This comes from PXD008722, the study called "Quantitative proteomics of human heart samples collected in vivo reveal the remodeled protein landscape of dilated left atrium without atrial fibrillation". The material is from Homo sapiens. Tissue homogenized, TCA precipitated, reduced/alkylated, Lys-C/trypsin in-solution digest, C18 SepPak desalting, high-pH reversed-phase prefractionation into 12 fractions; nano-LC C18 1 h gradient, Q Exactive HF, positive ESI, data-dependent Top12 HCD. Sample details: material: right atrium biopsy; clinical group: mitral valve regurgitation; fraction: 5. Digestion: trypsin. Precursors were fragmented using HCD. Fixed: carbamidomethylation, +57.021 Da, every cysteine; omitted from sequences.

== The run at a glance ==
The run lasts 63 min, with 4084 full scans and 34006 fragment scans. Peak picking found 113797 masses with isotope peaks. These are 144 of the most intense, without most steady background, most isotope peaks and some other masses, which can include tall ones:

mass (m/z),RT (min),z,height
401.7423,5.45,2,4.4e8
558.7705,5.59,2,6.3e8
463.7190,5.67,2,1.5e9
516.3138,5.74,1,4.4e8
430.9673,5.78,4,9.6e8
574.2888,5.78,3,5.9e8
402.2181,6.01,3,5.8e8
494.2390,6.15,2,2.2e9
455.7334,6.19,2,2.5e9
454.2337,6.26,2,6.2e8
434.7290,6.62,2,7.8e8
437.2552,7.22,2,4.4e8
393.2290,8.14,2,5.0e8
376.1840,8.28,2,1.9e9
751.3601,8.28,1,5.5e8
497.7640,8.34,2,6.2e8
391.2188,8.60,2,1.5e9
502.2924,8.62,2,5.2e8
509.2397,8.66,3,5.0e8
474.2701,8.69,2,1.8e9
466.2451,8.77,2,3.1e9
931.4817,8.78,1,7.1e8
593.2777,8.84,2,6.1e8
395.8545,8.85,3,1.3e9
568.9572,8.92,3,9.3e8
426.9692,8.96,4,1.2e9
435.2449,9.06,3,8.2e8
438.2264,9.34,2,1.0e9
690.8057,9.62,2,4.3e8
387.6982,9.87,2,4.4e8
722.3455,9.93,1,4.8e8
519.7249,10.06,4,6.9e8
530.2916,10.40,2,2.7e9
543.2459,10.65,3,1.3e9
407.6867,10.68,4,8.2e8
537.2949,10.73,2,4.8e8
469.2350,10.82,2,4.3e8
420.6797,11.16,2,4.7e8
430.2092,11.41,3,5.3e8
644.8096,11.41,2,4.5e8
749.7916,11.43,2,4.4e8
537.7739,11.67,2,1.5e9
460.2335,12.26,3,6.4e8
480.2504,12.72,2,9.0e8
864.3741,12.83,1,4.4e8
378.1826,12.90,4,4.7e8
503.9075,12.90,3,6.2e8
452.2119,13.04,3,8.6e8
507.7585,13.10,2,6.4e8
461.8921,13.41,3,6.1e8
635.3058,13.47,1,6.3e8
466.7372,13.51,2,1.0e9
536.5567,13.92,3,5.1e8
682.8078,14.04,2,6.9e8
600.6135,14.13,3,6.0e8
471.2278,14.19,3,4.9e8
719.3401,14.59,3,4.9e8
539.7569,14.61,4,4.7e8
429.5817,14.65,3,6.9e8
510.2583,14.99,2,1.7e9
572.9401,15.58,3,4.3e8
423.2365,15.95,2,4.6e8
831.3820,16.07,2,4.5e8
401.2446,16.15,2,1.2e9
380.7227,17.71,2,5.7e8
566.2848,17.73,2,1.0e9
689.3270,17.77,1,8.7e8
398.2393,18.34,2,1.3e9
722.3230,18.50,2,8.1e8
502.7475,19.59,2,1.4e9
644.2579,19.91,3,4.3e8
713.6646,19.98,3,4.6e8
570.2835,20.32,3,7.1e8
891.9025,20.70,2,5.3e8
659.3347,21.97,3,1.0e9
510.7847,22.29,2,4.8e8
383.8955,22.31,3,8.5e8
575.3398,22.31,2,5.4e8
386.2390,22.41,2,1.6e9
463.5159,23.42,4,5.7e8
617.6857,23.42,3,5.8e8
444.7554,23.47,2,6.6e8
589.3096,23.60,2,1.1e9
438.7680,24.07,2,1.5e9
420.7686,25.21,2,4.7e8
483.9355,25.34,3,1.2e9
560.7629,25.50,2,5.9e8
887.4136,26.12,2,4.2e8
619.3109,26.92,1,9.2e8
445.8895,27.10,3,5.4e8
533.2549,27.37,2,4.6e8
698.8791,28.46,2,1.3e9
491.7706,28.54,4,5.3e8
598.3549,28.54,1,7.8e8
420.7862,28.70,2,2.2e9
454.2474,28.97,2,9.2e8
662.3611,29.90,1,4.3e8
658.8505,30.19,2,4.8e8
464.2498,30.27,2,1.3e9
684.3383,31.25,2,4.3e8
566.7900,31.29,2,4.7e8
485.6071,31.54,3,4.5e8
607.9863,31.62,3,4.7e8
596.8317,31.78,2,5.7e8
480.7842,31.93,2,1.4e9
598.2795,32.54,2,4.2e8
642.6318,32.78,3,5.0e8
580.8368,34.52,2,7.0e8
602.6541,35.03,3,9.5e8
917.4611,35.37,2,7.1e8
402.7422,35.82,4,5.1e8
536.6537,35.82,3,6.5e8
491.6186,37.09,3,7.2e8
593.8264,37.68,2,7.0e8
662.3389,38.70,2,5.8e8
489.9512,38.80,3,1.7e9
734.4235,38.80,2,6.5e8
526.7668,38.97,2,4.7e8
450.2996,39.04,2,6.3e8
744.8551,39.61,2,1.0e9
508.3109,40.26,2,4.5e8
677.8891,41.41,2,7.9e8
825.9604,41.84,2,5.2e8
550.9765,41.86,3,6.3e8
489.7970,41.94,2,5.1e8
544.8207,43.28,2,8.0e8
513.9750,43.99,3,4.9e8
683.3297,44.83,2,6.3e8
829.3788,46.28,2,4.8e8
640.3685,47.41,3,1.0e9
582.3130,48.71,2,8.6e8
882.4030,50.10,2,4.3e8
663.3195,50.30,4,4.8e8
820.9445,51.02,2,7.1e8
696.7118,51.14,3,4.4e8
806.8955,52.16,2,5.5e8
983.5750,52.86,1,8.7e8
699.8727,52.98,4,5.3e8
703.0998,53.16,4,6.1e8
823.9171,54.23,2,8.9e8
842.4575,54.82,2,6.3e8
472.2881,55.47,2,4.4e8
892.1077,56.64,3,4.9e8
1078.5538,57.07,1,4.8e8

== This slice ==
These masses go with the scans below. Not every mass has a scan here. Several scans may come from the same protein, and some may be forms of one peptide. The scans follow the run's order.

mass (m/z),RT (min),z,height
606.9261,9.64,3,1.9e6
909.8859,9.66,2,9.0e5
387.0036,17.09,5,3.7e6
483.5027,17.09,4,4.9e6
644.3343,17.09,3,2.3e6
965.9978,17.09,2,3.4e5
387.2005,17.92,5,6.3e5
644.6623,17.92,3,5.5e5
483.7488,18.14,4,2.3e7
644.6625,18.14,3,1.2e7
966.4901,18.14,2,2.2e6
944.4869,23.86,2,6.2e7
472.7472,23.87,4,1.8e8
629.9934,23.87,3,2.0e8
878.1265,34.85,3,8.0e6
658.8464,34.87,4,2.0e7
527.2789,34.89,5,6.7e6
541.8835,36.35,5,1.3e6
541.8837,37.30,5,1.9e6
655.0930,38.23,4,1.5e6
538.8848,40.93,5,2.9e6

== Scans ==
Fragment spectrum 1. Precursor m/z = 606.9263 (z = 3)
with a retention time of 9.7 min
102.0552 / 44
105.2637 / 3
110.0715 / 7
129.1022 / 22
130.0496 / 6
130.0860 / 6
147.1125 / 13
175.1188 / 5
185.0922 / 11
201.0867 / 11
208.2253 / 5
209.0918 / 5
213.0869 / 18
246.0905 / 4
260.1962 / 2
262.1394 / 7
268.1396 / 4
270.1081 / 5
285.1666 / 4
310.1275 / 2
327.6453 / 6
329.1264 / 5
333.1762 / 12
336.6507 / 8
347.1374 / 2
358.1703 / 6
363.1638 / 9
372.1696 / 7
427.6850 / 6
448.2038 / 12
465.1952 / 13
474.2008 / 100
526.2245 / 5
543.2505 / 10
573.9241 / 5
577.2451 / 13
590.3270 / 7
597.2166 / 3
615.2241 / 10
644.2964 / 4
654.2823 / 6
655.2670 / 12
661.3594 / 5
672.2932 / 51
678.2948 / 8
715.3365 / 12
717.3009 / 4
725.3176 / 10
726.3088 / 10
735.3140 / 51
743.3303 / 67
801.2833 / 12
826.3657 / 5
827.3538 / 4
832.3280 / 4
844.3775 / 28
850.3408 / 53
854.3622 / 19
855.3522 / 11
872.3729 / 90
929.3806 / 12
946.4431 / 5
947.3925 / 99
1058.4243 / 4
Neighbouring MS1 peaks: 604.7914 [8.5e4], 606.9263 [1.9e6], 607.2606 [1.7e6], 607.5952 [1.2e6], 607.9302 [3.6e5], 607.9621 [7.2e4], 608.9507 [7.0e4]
First choice: QREEQ[Deamidated]AEPDGTEDADK
Confidence: high
From: Myosin-6 (MYH6, P13533)
Marked peaks:
m/z 102.0552: immonium E
m/z 129.1022: y1-H2O
m/z 130.0860: y1-NH3
m/z 147.1125: y1
m/z 185.0922: internal PD-CO
m/z 201.0867: internal Q[Deamidated]A
m/z 213.0869: internal PD
m/z 262.1394: y2
m/z 268.1396: b2-NH3
m/z 270.1081: internal PDG
m/z 285.1666: b2
m/z 327.6453: b5-H2O^2
m/z 333.1762: y3
m/z 336.6507: b5^2
m/z 363.1638: b6-H2O^2
m/z 372.1696: b6^2
m/z 427.6850: b7-H2O^2
m/z 448.2038: y4
m/z 465.1952: y9-H2O^2
m/z 474.2008: y9^2
m/z 526.2245: b4-NH3
m/z 543.2505: b4
m/z 577.2451: y5
m/z 615.2241: internal PDGTED
m/z 644.2964: a5
m/z 654.2823: b5-H2O
m/z 655.2670: b5-NH3
m/z 672.2932: b5
m/z 678.2948: y6
m/z 715.3365: a6
m/z 717.3009: y7-H2O
m/z 725.3176: b6-H2O
m/z 726.3088: b6-NH3
m/z 735.3140: y7
m/z 743.3303: b6
m/z 832.3280: y8-H2O
m/z 844.3775: a7
m/z 850.3408: y8
m/z 854.3622: b7-H2O
m/z 855.3522: b7-NH3
m/z 872.3729: b7
m/z 929.3806: y9-H2O
m/z 947.3925: y9
m/z 1058.4243: y10-H2O

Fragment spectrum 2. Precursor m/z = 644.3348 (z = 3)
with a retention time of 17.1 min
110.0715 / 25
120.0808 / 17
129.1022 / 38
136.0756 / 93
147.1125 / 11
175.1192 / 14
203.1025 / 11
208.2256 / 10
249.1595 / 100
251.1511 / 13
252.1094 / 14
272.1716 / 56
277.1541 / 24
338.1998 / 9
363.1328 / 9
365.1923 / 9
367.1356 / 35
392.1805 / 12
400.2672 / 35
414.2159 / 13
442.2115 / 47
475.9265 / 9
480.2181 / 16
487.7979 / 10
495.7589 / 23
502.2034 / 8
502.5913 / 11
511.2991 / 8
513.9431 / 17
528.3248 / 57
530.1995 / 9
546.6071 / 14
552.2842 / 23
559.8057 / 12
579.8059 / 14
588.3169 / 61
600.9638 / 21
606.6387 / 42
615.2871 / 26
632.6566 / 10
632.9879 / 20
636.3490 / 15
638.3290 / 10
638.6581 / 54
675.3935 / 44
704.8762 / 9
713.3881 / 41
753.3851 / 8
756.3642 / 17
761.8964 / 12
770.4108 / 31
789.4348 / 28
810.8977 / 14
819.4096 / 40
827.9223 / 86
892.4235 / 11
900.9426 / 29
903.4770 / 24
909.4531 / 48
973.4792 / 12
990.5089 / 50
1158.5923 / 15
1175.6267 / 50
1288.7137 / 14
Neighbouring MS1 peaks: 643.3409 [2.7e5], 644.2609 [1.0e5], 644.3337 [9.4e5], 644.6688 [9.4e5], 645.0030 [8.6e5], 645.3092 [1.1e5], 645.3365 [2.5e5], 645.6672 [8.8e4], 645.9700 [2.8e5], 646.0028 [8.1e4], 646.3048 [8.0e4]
First choice: LYDNHLGKSNNFQKPR
Confidence: high
From: Myosin-6 (MYH6, P13533)
Marked peaks:
m/z 110.0715: immonium H
m/z 120.0808: immonium F
m/z 136.0756: immonium Y
m/z 175.1192: y1
m/z 249.1595: a2
m/z 251.1511: internal HL
m/z 252.1094: internal NH
m/z 272.1716: y2
m/z 277.1541: b2
m/z 338.1998: y5^2
m/z 365.1923: internal NHL
m/z 367.1356: internal DNH
m/z 392.1805: b3
m/z 400.2672: y3
m/z 480.2181: internal DNHL
m/z 495.7589: y8^2
m/z 511.2991: y4-NH3
m/z 513.9431: y13^3
m/z 528.3248: y4
m/z 530.1995: internal YDNH
m/z 552.2842: y14^3
m/z 559.8057: y9^2
m/z 579.8059: y10-NH3^2
m/z 588.3169: y10^2
m/z 606.6387: y15^3
m/z 636.3490: y11-NH3^2
m/z 638.3290: precursor-H2O^3
m/z 638.6581: precursor-NH3^3
m/z 675.3935: y5
m/z 704.8762: y12-NH3^2
m/z 713.3881: y12^2
m/z 756.3642: b6
m/z 761.8964: y13-NH3^2
m/z 770.4108: y13^2
m/z 789.4348: y6
m/z 819.4096: y14-NH3^2
m/z 827.9223: y14^2
m/z 900.9426: y15-NH3^2
m/z 903.4770: y7
m/z 909.4531: y15^2
m/z 973.4792: y8-NH3
m/z 990.5089: y8
m/z 1158.5923: y10-NH3
m/z 1175.6267: y10
m/z 1288.7137: y11

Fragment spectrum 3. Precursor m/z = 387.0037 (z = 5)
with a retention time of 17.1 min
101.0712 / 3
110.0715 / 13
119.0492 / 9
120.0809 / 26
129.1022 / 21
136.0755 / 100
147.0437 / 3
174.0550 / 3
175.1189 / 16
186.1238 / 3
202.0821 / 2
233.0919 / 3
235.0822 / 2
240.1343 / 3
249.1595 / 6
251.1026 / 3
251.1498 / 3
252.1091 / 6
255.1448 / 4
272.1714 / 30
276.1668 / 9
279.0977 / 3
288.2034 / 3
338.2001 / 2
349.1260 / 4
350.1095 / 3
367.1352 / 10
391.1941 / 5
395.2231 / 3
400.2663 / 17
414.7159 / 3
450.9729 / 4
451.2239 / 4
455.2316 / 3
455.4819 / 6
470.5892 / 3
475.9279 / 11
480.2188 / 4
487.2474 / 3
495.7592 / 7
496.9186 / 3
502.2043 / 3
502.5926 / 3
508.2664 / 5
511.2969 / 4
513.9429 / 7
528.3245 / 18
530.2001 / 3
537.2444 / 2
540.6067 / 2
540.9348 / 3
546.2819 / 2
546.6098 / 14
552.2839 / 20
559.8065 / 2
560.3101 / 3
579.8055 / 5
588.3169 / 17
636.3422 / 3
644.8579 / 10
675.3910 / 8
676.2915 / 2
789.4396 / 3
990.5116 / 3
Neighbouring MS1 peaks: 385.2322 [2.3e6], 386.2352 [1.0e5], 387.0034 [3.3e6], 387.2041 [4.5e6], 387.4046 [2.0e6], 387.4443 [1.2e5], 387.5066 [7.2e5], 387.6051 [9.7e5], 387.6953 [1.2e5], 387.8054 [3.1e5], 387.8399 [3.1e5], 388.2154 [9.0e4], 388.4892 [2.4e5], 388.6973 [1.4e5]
Same neutral mass as scan 2, in a different charge state and at about the same time. Recurring here: that scan's y5^2, y6, y8, y8^2, y9^2, y10^2, y13^3 and y14^3.
First choice: LYDNHLGKSNNFQKPR
Confidence: high
From: Myosin-6 (MYH6, P13533)
Marked peaks:
m/z 101.0712: immonium Q
m/z 110.0715: immonium H
m/z 120.0809: immonium F
m/z 136.0755: immonium Y
m/z 175.1189: y1
m/z 186.1238: internal GK
m/z 202.0821: internal SN
m/z 249.1595: a2
m/z 251.1026: internal YD-CO
m/z 251.1498: internal HL
m/z 252.1091: internal NH
m/z 255.1448: y2-NH3
m/z 272.1714: y2
m/z 279.0977: internal YD
m/z 338.2001: y5^2
m/z 367.1352: internal DNH
m/z 395.2231: y6^2
m/z 400.2663: y3
m/z 475.9279: y12^3
m/z 480.2188: internal DNHL
m/z 487.2474: y8-NH3^2
m/z 495.7592: y8^2
m/z 511.2969: y4-NH3
m/z 513.9429: y13^3
m/z 528.3245: y4
m/z 530.2001: internal YDNH
m/z 552.2839: y14^3
m/z 559.8065: y9^2
m/z 560.3101: y9^2 13C
m/z 579.8055: y10-NH3^2
m/z 588.3169: y10^2
m/z 636.3422: y11-NH3^2
m/z 644.8579: y11^2
m/z 675.3910: y5
m/z 789.4396: y6
m/z 990.5116: y8

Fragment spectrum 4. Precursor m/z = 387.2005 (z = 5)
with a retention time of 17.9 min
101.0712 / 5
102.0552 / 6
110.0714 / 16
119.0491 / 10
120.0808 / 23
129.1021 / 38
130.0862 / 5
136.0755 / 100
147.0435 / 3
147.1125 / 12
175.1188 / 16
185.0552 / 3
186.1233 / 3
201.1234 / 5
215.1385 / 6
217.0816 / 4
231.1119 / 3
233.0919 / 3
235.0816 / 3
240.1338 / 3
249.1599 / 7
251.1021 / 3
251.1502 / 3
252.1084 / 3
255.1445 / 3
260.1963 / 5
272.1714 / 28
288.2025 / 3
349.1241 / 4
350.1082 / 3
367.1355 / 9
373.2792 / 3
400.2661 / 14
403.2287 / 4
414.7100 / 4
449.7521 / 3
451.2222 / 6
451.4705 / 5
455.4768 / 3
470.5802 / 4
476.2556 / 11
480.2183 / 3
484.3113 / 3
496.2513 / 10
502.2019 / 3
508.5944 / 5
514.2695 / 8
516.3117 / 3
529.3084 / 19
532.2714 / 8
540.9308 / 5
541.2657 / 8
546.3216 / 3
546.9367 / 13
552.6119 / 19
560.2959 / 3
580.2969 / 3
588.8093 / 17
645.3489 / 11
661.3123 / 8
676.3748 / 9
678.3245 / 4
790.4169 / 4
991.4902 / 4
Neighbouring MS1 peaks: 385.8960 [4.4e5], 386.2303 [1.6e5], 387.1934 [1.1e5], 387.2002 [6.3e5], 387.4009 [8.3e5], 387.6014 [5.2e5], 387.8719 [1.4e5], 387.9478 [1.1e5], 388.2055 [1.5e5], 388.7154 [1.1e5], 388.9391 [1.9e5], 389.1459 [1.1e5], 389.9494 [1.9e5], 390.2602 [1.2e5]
Against scan 2, the neutral mass is about 0.98 Da heavier. The peaks in common include scan 2's y1, y2 and y3. Moved by the same mass, divided by the ion's charge: scan 2's y4 to 529.3084, y5 to 676.3748, y6 to 790.4169, y8 to 991.4902, y8^2 to 496.2513.
First choice: LYDNHLGKSNNFQ[Deamidated]KPR
Confidence: high
From: Myosin-6 (MYH6, P13533)
Marked peaks:
m/z 110.0714: immonium H
m/z 120.0808: immonium F
m/z 136.0755: immonium Y
m/z 175.1188: y1
m/z 186.1233: internal GK
m/z 249.1599: a2
m/z 251.1502: internal HL
m/z 252.1084: internal NH
m/z 255.1445: y2-NH3
m/z 272.1714: y2
m/z 367.1355: internal DNH
m/z 400.2661: y3
m/z 476.2556: y12^3
m/z 480.2183: internal DNHL
m/z 496.2513: y8^2
m/z 514.2695: y13^3
m/z 529.3084: y4
m/z 552.6119: y14^3
m/z 560.2959: y9^2
m/z 580.2969: y10-NH3^2
m/z 588.8093: y10^2
m/z 645.3489: y11^2
m/z 676.3748: y5
m/z 790.4169: y6
m/z 991.4902: y8

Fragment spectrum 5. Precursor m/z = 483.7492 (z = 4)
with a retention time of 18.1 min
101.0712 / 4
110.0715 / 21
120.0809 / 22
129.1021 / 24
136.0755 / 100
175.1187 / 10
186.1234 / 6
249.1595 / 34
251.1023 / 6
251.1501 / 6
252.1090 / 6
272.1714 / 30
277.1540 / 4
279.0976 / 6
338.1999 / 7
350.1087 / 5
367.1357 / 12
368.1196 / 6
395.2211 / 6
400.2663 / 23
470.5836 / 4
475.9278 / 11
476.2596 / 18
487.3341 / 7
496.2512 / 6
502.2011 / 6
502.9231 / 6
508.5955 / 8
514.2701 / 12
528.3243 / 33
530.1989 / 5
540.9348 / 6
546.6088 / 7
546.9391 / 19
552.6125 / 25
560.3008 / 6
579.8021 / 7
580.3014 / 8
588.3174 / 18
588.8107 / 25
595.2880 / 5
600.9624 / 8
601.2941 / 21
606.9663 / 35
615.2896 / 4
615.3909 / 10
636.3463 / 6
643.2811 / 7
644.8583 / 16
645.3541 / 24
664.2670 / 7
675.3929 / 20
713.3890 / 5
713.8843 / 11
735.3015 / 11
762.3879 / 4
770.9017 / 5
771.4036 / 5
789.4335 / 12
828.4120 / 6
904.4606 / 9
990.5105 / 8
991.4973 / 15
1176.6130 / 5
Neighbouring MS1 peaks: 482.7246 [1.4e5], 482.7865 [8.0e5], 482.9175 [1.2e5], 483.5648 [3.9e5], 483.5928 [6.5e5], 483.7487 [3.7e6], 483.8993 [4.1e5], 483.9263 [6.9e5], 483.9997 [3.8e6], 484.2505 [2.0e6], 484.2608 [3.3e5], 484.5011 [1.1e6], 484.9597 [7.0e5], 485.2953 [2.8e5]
Same neutral mass as scan 4, in a different charge state and at about the same time. A modification may sit on another residue here, which would move the fragments between the two sites. The peaks in common include that scan's y8, y8^2, y9^2, y10^2, y11^2, y12^3, y13^3 and y14^3.
First choice: LYDNHLGKSN[Deamidated]NFQKPR
Confidence: high
From: Myosin-6 (MYH6, P13533)
Marked peaks:
m/z 101.0712: immonium Q
m/z 110.0715: immonium H
m/z 120.0809: immonium F
m/z 136.0755: immonium Y
m/z 175.1187: y1
m/z 186.1234: internal GK
m/z 249.1595: a2
m/z 251.1023: internal YD-CO
m/z 251.1501: internal HL
m/z 252.1090: internal NH
m/z 272.1714: y2
m/z 277.1540: b2
m/z 279.0976: internal YD
m/z 338.1999: y5^2
m/z 367.1357: internal DNH
m/z 395.2211: y6^2
m/z 400.2663: y3
m/z 476.2596: y12^3
m/z 496.2512: y8^2
m/z 514.2701: y13^3
m/z 528.3243: y4
m/z 530.1989: internal YDNH
m/z 552.6125: y14^3
m/z 560.3008: y9^2
m/z 579.8021: y10-H2O^2
m/z 580.3014: y10-NH3^2
m/z 588.8107: y10^2
m/z 606.9663: y15^3
m/z 615.2896: a5
m/z 636.3463: y11-H2O^2
m/z 643.2811: b5
m/z 645.3541: y11^2
m/z 675.3929: y5
m/z 713.8843: y12^2
m/z 762.3879: y13-NH3^2
m/z 770.9017: y13^2
m/z 771.4036: y13^2 13C
m/z 789.4335: y6
m/z 828.4120: y14^2
m/z 904.4606: y7
m/z 991.4973: y8
m/z 1176.6130: y10

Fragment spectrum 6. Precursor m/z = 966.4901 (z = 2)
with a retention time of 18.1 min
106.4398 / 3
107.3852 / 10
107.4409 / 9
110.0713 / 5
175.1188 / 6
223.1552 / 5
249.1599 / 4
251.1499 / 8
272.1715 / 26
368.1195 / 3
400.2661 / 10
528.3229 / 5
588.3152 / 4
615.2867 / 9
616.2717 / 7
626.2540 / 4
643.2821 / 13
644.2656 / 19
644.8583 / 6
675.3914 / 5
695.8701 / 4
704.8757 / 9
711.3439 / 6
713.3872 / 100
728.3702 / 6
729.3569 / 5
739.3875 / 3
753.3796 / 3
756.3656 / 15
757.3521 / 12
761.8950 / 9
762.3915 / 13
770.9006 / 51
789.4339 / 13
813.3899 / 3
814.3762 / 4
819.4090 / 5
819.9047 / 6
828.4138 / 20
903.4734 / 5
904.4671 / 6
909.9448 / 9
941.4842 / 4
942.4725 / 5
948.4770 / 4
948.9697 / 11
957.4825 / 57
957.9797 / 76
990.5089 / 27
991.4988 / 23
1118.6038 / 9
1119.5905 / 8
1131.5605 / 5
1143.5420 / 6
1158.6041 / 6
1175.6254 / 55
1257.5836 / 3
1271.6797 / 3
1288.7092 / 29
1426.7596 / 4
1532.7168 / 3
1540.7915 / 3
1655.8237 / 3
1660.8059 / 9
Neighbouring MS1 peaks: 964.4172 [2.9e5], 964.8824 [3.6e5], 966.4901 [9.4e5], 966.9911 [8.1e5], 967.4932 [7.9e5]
The same neutral mass as scan 4, in a different charge state and at about the same time. A modification may sit on another residue here, which would move the fragments between the two sites. The peaks in common include that scan's y1, y2 and y3.
First choice: LYDN[Deamidated]HLGKSNNFQKPR
Confidence: high
From: Myosin-6 (MYH6, P13533)
Marked peaks:
m/z 110.0713: immonium H
m/z 175.1188: y1
m/z 223.1552: internal HL-CO
m/z 249.1599: a2
m/z 251.1499: internal HL
m/z 272.1715: y2
m/z 368.1195: internal DN[Deamidated]H
m/z 400.2661: y3
m/z 528.3229: y4
m/z 588.3152: y10^2
m/z 616.2717: a5
m/z 626.2540: b5-H2O
m/z 644.2656: b5
m/z 644.8583: y11^2
m/z 675.3914: y5
m/z 704.8757: y12-NH3^2
m/z 713.3872: y12^2
m/z 729.3569: a6
m/z 757.3521: b6
m/z 761.8950: y13-H2O^2
m/z 762.3915: y13-NH3^2
m/z 770.9006: y13^2
m/z 789.4339: y6
m/z 814.3762: b7
m/z 819.4090: y14-H2O^2
m/z 819.9047: y14-NH3^2
m/z 828.4138: y14^2
m/z 903.4734: y7
m/z 909.9448: y15^2
m/z 942.4725: b8
m/z 957.4825: precursor-H2O^2
m/z 957.9797: precursor-NH3^2
m/z 990.5089: y8
m/z 1118.6038: y9
m/z 1143.5420: b10
m/z 1158.6041: y10-NH3
m/z 1175.6254: y10
m/z 1257.5836: b11
m/z 1271.6797: y11-NH3
m/z 1288.7092: y11
m/z 1532.7168: b13
m/z 1540.7915: y13
m/z 1655.8237: y14
m/z 1660.8059: b14

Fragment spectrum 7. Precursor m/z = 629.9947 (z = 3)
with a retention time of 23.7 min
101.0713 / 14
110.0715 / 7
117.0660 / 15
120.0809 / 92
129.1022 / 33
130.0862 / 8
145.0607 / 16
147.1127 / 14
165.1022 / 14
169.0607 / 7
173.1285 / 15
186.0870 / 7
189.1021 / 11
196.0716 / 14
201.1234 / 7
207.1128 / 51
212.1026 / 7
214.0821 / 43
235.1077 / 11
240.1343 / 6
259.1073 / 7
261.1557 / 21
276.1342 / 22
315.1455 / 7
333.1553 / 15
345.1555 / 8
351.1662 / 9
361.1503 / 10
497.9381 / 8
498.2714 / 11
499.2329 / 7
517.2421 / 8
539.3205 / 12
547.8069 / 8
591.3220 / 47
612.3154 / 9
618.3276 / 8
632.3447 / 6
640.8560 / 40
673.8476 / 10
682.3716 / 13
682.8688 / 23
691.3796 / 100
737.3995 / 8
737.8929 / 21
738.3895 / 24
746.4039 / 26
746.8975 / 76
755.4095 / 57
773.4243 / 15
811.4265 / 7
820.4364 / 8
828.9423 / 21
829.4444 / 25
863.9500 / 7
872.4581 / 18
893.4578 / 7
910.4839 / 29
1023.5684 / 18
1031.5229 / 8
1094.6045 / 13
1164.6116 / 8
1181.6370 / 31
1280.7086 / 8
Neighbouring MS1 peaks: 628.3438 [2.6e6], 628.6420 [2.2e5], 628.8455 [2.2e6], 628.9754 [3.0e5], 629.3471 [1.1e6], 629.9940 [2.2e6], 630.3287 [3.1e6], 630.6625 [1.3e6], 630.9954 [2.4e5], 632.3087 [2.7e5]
First choice: GSSFQTVSALHRENLNK
Confidence: high
From: Myosin-6 (MYH6, P13533) (or a close relative)
Marked peaks:
m/z 101.0713: immonium Q
m/z 110.0715: immonium H
m/z 117.0660: a2
m/z 120.0809: immonium F
m/z 129.1022: y1-H2O
m/z 130.0862: y1-NH3
m/z 145.0607: b2
m/z 147.1127: y1
m/z 173.1285: internal TV-CO
m/z 201.1234: internal TV
m/z 207.1128: internal SF-CO
m/z 214.0821: b3-H2O
m/z 235.1077: internal SF
m/z 261.1557: y2
m/z 276.1342: internal FQ
m/z 361.1503: b4-H2O
m/z 547.8069: y9^2
m/z 591.3220: y10^2
m/z 632.3447: y11-NH3^2
m/z 640.8560: y11^2
m/z 682.3716: y12-H2O^2
m/z 682.8688: y12-NH3^2
m/z 691.3796: y12^2
m/z 746.4039: y13-H2O^2
m/z 746.8975: y13-NH3^2
m/z 755.4095: y13^2
m/z 773.4243: y6
m/z 820.4364: y14-NH3^2
m/z 828.9423: y14^2
m/z 829.4444: y14^2 13C
m/z 863.9500: y15-NH3^2
m/z 872.4581: y15^2
m/z 893.4578: y7-NH3
m/z 910.4839: y7
m/z 1023.5684: y8
m/z 1094.6045: y9
m/z 1164.6116: y10-NH3
m/z 1181.6370: y10
m/z 1280.7086: y11

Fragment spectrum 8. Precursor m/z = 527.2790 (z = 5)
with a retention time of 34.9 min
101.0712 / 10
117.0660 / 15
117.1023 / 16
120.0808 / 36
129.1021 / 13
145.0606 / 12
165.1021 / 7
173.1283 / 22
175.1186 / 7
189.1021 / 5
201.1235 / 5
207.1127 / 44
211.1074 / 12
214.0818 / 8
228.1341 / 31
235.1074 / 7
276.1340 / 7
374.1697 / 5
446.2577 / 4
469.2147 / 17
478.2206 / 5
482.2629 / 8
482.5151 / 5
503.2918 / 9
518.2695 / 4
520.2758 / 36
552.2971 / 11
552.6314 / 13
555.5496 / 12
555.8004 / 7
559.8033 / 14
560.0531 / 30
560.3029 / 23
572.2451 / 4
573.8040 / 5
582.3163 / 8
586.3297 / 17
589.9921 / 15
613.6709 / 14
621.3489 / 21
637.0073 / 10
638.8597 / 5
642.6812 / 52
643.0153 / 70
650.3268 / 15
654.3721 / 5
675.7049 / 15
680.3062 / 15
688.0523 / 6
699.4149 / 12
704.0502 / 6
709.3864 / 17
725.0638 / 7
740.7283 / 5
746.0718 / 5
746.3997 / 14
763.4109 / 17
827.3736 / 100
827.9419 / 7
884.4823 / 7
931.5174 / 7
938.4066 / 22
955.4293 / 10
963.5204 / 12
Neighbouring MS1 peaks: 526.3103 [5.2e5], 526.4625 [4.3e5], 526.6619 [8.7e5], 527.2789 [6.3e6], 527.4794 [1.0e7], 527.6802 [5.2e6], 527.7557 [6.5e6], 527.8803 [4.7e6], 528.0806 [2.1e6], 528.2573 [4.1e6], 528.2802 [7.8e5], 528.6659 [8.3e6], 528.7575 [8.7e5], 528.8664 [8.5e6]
First choice: GSSFQTVSALHRENLNKLM[Oxidation]TNLR
Confidence: high
From: Myosin-6 (MYH6, P13533) (or a close relative)
Marked peaks:
m/z 101.0712: immonium Q
m/z 117.0660: a2
m/z 120.0808: immonium F
m/z 145.0606: b2
m/z 175.1186: y1
m/z 214.0818: b3-H2O
m/z 446.2577: y7^2
m/z 503.2918: y4
m/z 552.2971: y13^3
m/z 552.6314: y13^3 13C
m/z 586.3297: y5-CH4SO
m/z 589.9921: y14^3
m/z 613.6709: y15^3
m/z 642.6812: y16^3
m/z 643.0153: y16^3 13C
m/z 650.3268: y5
m/z 675.7049: y17^3
m/z 699.4149: y6-CH4SO
m/z 709.3864: y18^3
m/z 763.4109: y6
m/z 827.9419: y13^2
m/z 884.4823: y14^2
m/z 931.5174: y16-CH4SO^2
m/z 963.5204: y16^2

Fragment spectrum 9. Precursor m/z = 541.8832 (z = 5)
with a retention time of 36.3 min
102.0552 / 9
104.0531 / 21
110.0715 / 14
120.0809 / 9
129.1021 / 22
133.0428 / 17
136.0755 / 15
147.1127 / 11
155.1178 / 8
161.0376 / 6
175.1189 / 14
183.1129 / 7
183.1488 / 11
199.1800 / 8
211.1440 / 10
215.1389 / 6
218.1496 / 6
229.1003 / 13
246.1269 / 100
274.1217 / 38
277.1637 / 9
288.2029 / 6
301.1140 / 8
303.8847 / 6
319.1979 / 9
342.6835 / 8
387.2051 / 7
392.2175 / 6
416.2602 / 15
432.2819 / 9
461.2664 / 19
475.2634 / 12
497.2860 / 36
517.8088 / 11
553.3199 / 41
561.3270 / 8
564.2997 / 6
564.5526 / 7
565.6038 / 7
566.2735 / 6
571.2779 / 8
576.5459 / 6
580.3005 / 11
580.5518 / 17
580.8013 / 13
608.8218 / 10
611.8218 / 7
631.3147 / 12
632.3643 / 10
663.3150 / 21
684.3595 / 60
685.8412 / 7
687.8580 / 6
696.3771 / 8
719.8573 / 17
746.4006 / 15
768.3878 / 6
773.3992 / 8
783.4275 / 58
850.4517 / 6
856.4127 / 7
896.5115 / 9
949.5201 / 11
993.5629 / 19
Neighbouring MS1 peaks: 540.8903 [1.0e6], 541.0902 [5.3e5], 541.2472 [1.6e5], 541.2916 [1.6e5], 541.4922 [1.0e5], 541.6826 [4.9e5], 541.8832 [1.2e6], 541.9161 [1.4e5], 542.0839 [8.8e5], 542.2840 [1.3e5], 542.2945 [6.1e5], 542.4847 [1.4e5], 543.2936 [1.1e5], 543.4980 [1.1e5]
First choice: CIIPNERKAPGVM[Oxidation]DNPLVMHQLR via the M+1 peak
Confidence: medium
Other contenders: CIIPNERKAP[Oxidation]GVMDNPLVMHQLR via the M+1 peak (very low)
Localization is not certain.
From: Myosin-6 (MYH6, P13533)
Marked peaks, assuming the first:
m/z 102.0552: immonium E
m/z 104.0531: immonium M
m/z 110.0715: immonium H
m/z 133.0428: a1
m/z 175.1189: y1
m/z 183.1488: internal IP-CO
m/z 211.1440: internal IP
m/z 246.1269: a2
m/z 274.1217: b2
m/z 277.1637: y4^2
m/z 288.2029: y2
m/z 342.6835: y5^2
m/z 387.2051: b3
m/z 392.2175: y6^2
m/z 416.2602: y3
m/z 497.2860: y8^2
m/z 553.3199: y4
m/z 571.2779: b15^3
m/z 611.8218: y10^2
m/z 684.3595: y5
m/z 696.3771: internal PNERKA
m/z 773.3992: y20^3
m/z 783.4275: y6
m/z 856.4127: b15^2
m/z 896.5115: y7
m/z 993.5629: y8

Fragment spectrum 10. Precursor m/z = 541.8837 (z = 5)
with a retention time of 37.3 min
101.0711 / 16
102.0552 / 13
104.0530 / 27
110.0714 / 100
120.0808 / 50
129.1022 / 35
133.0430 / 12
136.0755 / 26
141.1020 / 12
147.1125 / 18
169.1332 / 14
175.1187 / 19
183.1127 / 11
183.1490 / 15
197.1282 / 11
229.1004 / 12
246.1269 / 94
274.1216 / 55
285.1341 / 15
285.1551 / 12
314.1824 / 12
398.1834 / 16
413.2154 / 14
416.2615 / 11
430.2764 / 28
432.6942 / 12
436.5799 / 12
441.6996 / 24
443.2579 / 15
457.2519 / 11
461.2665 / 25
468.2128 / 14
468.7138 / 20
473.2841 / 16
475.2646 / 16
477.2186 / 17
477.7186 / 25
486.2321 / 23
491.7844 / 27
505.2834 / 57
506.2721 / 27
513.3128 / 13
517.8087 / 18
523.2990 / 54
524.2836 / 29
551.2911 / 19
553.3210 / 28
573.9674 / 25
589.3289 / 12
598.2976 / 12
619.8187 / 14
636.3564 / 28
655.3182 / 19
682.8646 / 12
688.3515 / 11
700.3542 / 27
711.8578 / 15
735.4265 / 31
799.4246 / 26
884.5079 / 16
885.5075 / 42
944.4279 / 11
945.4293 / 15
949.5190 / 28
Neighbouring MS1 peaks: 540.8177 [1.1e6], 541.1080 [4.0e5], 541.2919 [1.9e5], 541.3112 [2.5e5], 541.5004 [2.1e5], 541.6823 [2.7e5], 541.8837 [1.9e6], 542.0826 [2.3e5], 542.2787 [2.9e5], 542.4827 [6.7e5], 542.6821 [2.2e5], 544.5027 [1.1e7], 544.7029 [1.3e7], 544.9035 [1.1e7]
First choice: CIIPNERKAPGVMDNPLVM[Oxidation]HQLR via the M+1 peak
Confidence: fairly high
From: Myosin-6 (MYH6, P13533)
Marked peaks:
m/z 101.0711: immonium Q
m/z 102.0552: immonium E
m/z 104.0530: immonium M
m/z 110.0714: immonium H
m/z 133.0430: a1
m/z 175.1187: y1
m/z 246.1269: a2
m/z 274.1216: b2
m/z 416.2615: y3
m/z 473.2841: y8-CH4SO^2
m/z 505.2834: y8^2
m/z 506.2721: b8^2
m/z 553.3210: y4
m/z 598.2976: b5
m/z 619.8187: y10^2
m/z 636.3564: y5-CH4SO
m/z 700.3542: y5
m/z 735.4265: y6-CH4SO
m/z 799.4246: y6

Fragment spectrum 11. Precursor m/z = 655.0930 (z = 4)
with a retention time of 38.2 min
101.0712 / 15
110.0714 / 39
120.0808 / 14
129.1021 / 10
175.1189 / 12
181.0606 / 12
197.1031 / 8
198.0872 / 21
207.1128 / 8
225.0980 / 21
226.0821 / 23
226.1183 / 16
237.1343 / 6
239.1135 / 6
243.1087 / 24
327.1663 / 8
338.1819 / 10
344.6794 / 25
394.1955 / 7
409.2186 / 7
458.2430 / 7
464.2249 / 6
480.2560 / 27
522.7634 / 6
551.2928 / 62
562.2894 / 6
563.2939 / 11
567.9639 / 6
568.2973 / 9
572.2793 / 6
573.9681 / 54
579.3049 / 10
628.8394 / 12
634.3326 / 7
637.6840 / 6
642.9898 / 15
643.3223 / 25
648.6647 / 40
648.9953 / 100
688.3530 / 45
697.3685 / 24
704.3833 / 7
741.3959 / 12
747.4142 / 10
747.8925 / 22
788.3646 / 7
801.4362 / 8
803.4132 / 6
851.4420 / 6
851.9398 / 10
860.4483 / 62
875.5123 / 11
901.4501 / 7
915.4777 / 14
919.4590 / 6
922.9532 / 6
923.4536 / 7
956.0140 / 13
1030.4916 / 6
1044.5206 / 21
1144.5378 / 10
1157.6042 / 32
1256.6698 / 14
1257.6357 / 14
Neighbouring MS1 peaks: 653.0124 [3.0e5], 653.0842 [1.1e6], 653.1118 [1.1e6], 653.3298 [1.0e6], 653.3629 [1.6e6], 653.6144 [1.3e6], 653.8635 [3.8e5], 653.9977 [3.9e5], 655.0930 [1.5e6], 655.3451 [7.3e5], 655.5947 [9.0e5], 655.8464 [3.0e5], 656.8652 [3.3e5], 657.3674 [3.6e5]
First choice: GSSFQTVSALHRENLN[Deamidated]KLMTNLR
Confidence: low
Other contenders: GSSFQTVSALHREN[Deamidated]LNKLMTNLR (very low)
Localization is not certain.
From: Myosin-6 (MYH6, P13533) (or a close relative), if the peptide is right
Marked peaks, assuming the first:
m/z 101.0712: immonium Q
m/z 110.0714: immonium H
m/z 120.0808: immonium F
m/z 175.1189: y1
m/z 634.3326: y5
m/z 637.6840: y16^3
m/z 704.3833: y18^3
m/z 747.4142: y6
m/z 875.5123: y7
m/z 956.0140: y16^2

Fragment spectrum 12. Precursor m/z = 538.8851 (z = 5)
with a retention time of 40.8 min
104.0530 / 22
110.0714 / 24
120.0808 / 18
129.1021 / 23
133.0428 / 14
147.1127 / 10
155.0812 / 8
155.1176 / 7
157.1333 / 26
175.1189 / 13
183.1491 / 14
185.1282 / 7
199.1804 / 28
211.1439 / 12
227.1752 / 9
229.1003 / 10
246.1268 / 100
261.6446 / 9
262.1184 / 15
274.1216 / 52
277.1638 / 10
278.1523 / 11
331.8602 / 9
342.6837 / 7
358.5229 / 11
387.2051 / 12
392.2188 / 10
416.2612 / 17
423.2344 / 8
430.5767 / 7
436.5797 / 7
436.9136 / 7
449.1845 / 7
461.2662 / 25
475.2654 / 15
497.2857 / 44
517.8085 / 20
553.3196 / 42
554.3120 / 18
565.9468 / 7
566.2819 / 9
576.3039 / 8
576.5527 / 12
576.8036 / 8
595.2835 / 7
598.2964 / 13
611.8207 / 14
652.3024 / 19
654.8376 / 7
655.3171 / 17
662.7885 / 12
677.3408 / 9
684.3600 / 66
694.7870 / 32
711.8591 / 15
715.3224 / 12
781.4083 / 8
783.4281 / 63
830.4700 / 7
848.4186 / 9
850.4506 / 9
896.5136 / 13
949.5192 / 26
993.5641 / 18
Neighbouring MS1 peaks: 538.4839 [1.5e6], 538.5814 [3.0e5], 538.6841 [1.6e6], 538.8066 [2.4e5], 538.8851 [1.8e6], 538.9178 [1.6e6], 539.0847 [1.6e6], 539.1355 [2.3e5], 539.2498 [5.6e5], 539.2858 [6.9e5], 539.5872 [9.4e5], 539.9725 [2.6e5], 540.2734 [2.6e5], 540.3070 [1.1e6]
First choice: CIIPNERKAPGVMDNPLVMHQLR via the M+2 peak
Confidence: high
From: Myosin-6 (MYH6, P13533)
Marked peaks:
m/z 104.0530: immonium M
m/z 110.0714: immonium H
m/z 133.0428: a1
m/z 155.0812: internal PG
m/z 175.1189: y1
m/z 183.1491: internal IP-CO
m/z 199.1804: internal II-CO
m/z 211.1439: internal IP
m/z 227.1752: internal II
m/z 246.1268: a2
m/z 274.1216: b2
m/z 277.1638: y4^2
m/z 331.8602: y8^3
m/z 342.6837: y5^2
m/z 387.2051: b3
m/z 392.2188: y6^2
m/z 416.2612: y3
m/z 497.2857: y8^2
m/z 553.3196: y4
m/z 554.3120: y9^2
m/z 565.9468: b15^3
m/z 566.2819: b15^3 13C
m/z 598.2964: b5
m/z 611.8207: y10^2
m/z 677.3408: y11^2
m/z 684.3600: y5
m/z 783.4281: y6
m/z 848.4186: b15^2
m/z 896.5136: y7
m/z 993.5641: y8

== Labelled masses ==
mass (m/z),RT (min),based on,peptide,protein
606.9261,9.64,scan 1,QREEQ[Deamidated]AEPDGTEDADK,MYH6
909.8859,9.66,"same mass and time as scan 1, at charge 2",QREEQ[Deamidated]AEPDGTEDADK,MYH6
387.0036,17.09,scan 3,LYDNHLGKSNNFQKPR,MYH6
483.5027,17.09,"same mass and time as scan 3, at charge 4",LYDNHLGKSNNFQKPR,MYH6
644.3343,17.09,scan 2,LYDNHLGKSNNFQKPR,MYH6
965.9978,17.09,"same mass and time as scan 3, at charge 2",LYDNHLGKSNNFQKPR,MYH6
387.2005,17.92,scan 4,LYDNHLGKSNNFQ[Deamidated]KPR,MYH6
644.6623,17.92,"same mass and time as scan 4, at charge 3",LYDNHLGKSNNFQ[Deamidated]KPR,MYH6
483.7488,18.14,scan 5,LYDNHLGKSN[Deamidated]NFQKPR,MYH6
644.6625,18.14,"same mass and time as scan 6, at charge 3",LYDN[Deamidated]HLGKSNNFQKPR,MYH6
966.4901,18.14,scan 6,LYDN[Deamidated]HLGKSNNFQKPR,MYH6
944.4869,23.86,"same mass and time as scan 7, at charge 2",GSSFQTVSALHRENLNK,MYH6 (or a close relative)
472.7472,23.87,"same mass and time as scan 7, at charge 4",GSSFQTVSALHRENLNK,MYH6 (or a close relative)
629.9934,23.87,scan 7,GSSFQTVSALHRENLNK,MYH6 (or a close relative)
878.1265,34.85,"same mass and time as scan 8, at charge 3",GSSFQTVSALHRENLNKLM[Oxidation]TNLR,MYH6 (or a close relative)
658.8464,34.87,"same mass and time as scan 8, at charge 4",GSSFQTVSALHRENLNKLM[Oxidation]TNLR,MYH6 (or a close relative)
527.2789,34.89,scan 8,GSSFQTVSALHRENLNKLM[Oxidation]TNLR,MYH6 (or a close relative)
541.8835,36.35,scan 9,CIIPNERKAPGVM[Oxidation]DNPLVMHQLR via the M+1 peak (site uncertain),MYH6
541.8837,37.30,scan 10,CIIPNERKAPGVMDNPLVM[Oxidation]HQLR via the M+1 peak,MYH6
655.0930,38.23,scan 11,GSSFQTVSALHRENLN[Deamidated]KLMTNLR (only a guess),"MYH6 (or a close relative), if the peptide is right"
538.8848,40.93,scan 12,CIIPNERKAPGVMDNPLVMHQLR via the M+2 peak,MYH6

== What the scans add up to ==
- Scans 1, 2, 3, 4, 5, 6, 7, 8, 9, 10 and 12: 5 peptides of Myosin-6 (MYH6, P13533). These scans cover residues 369-384, 553-568, 643-665 and 674-696 of its 1939 residues. 2 of the peptides could also come from a close relative. Scan 11 may belong here too.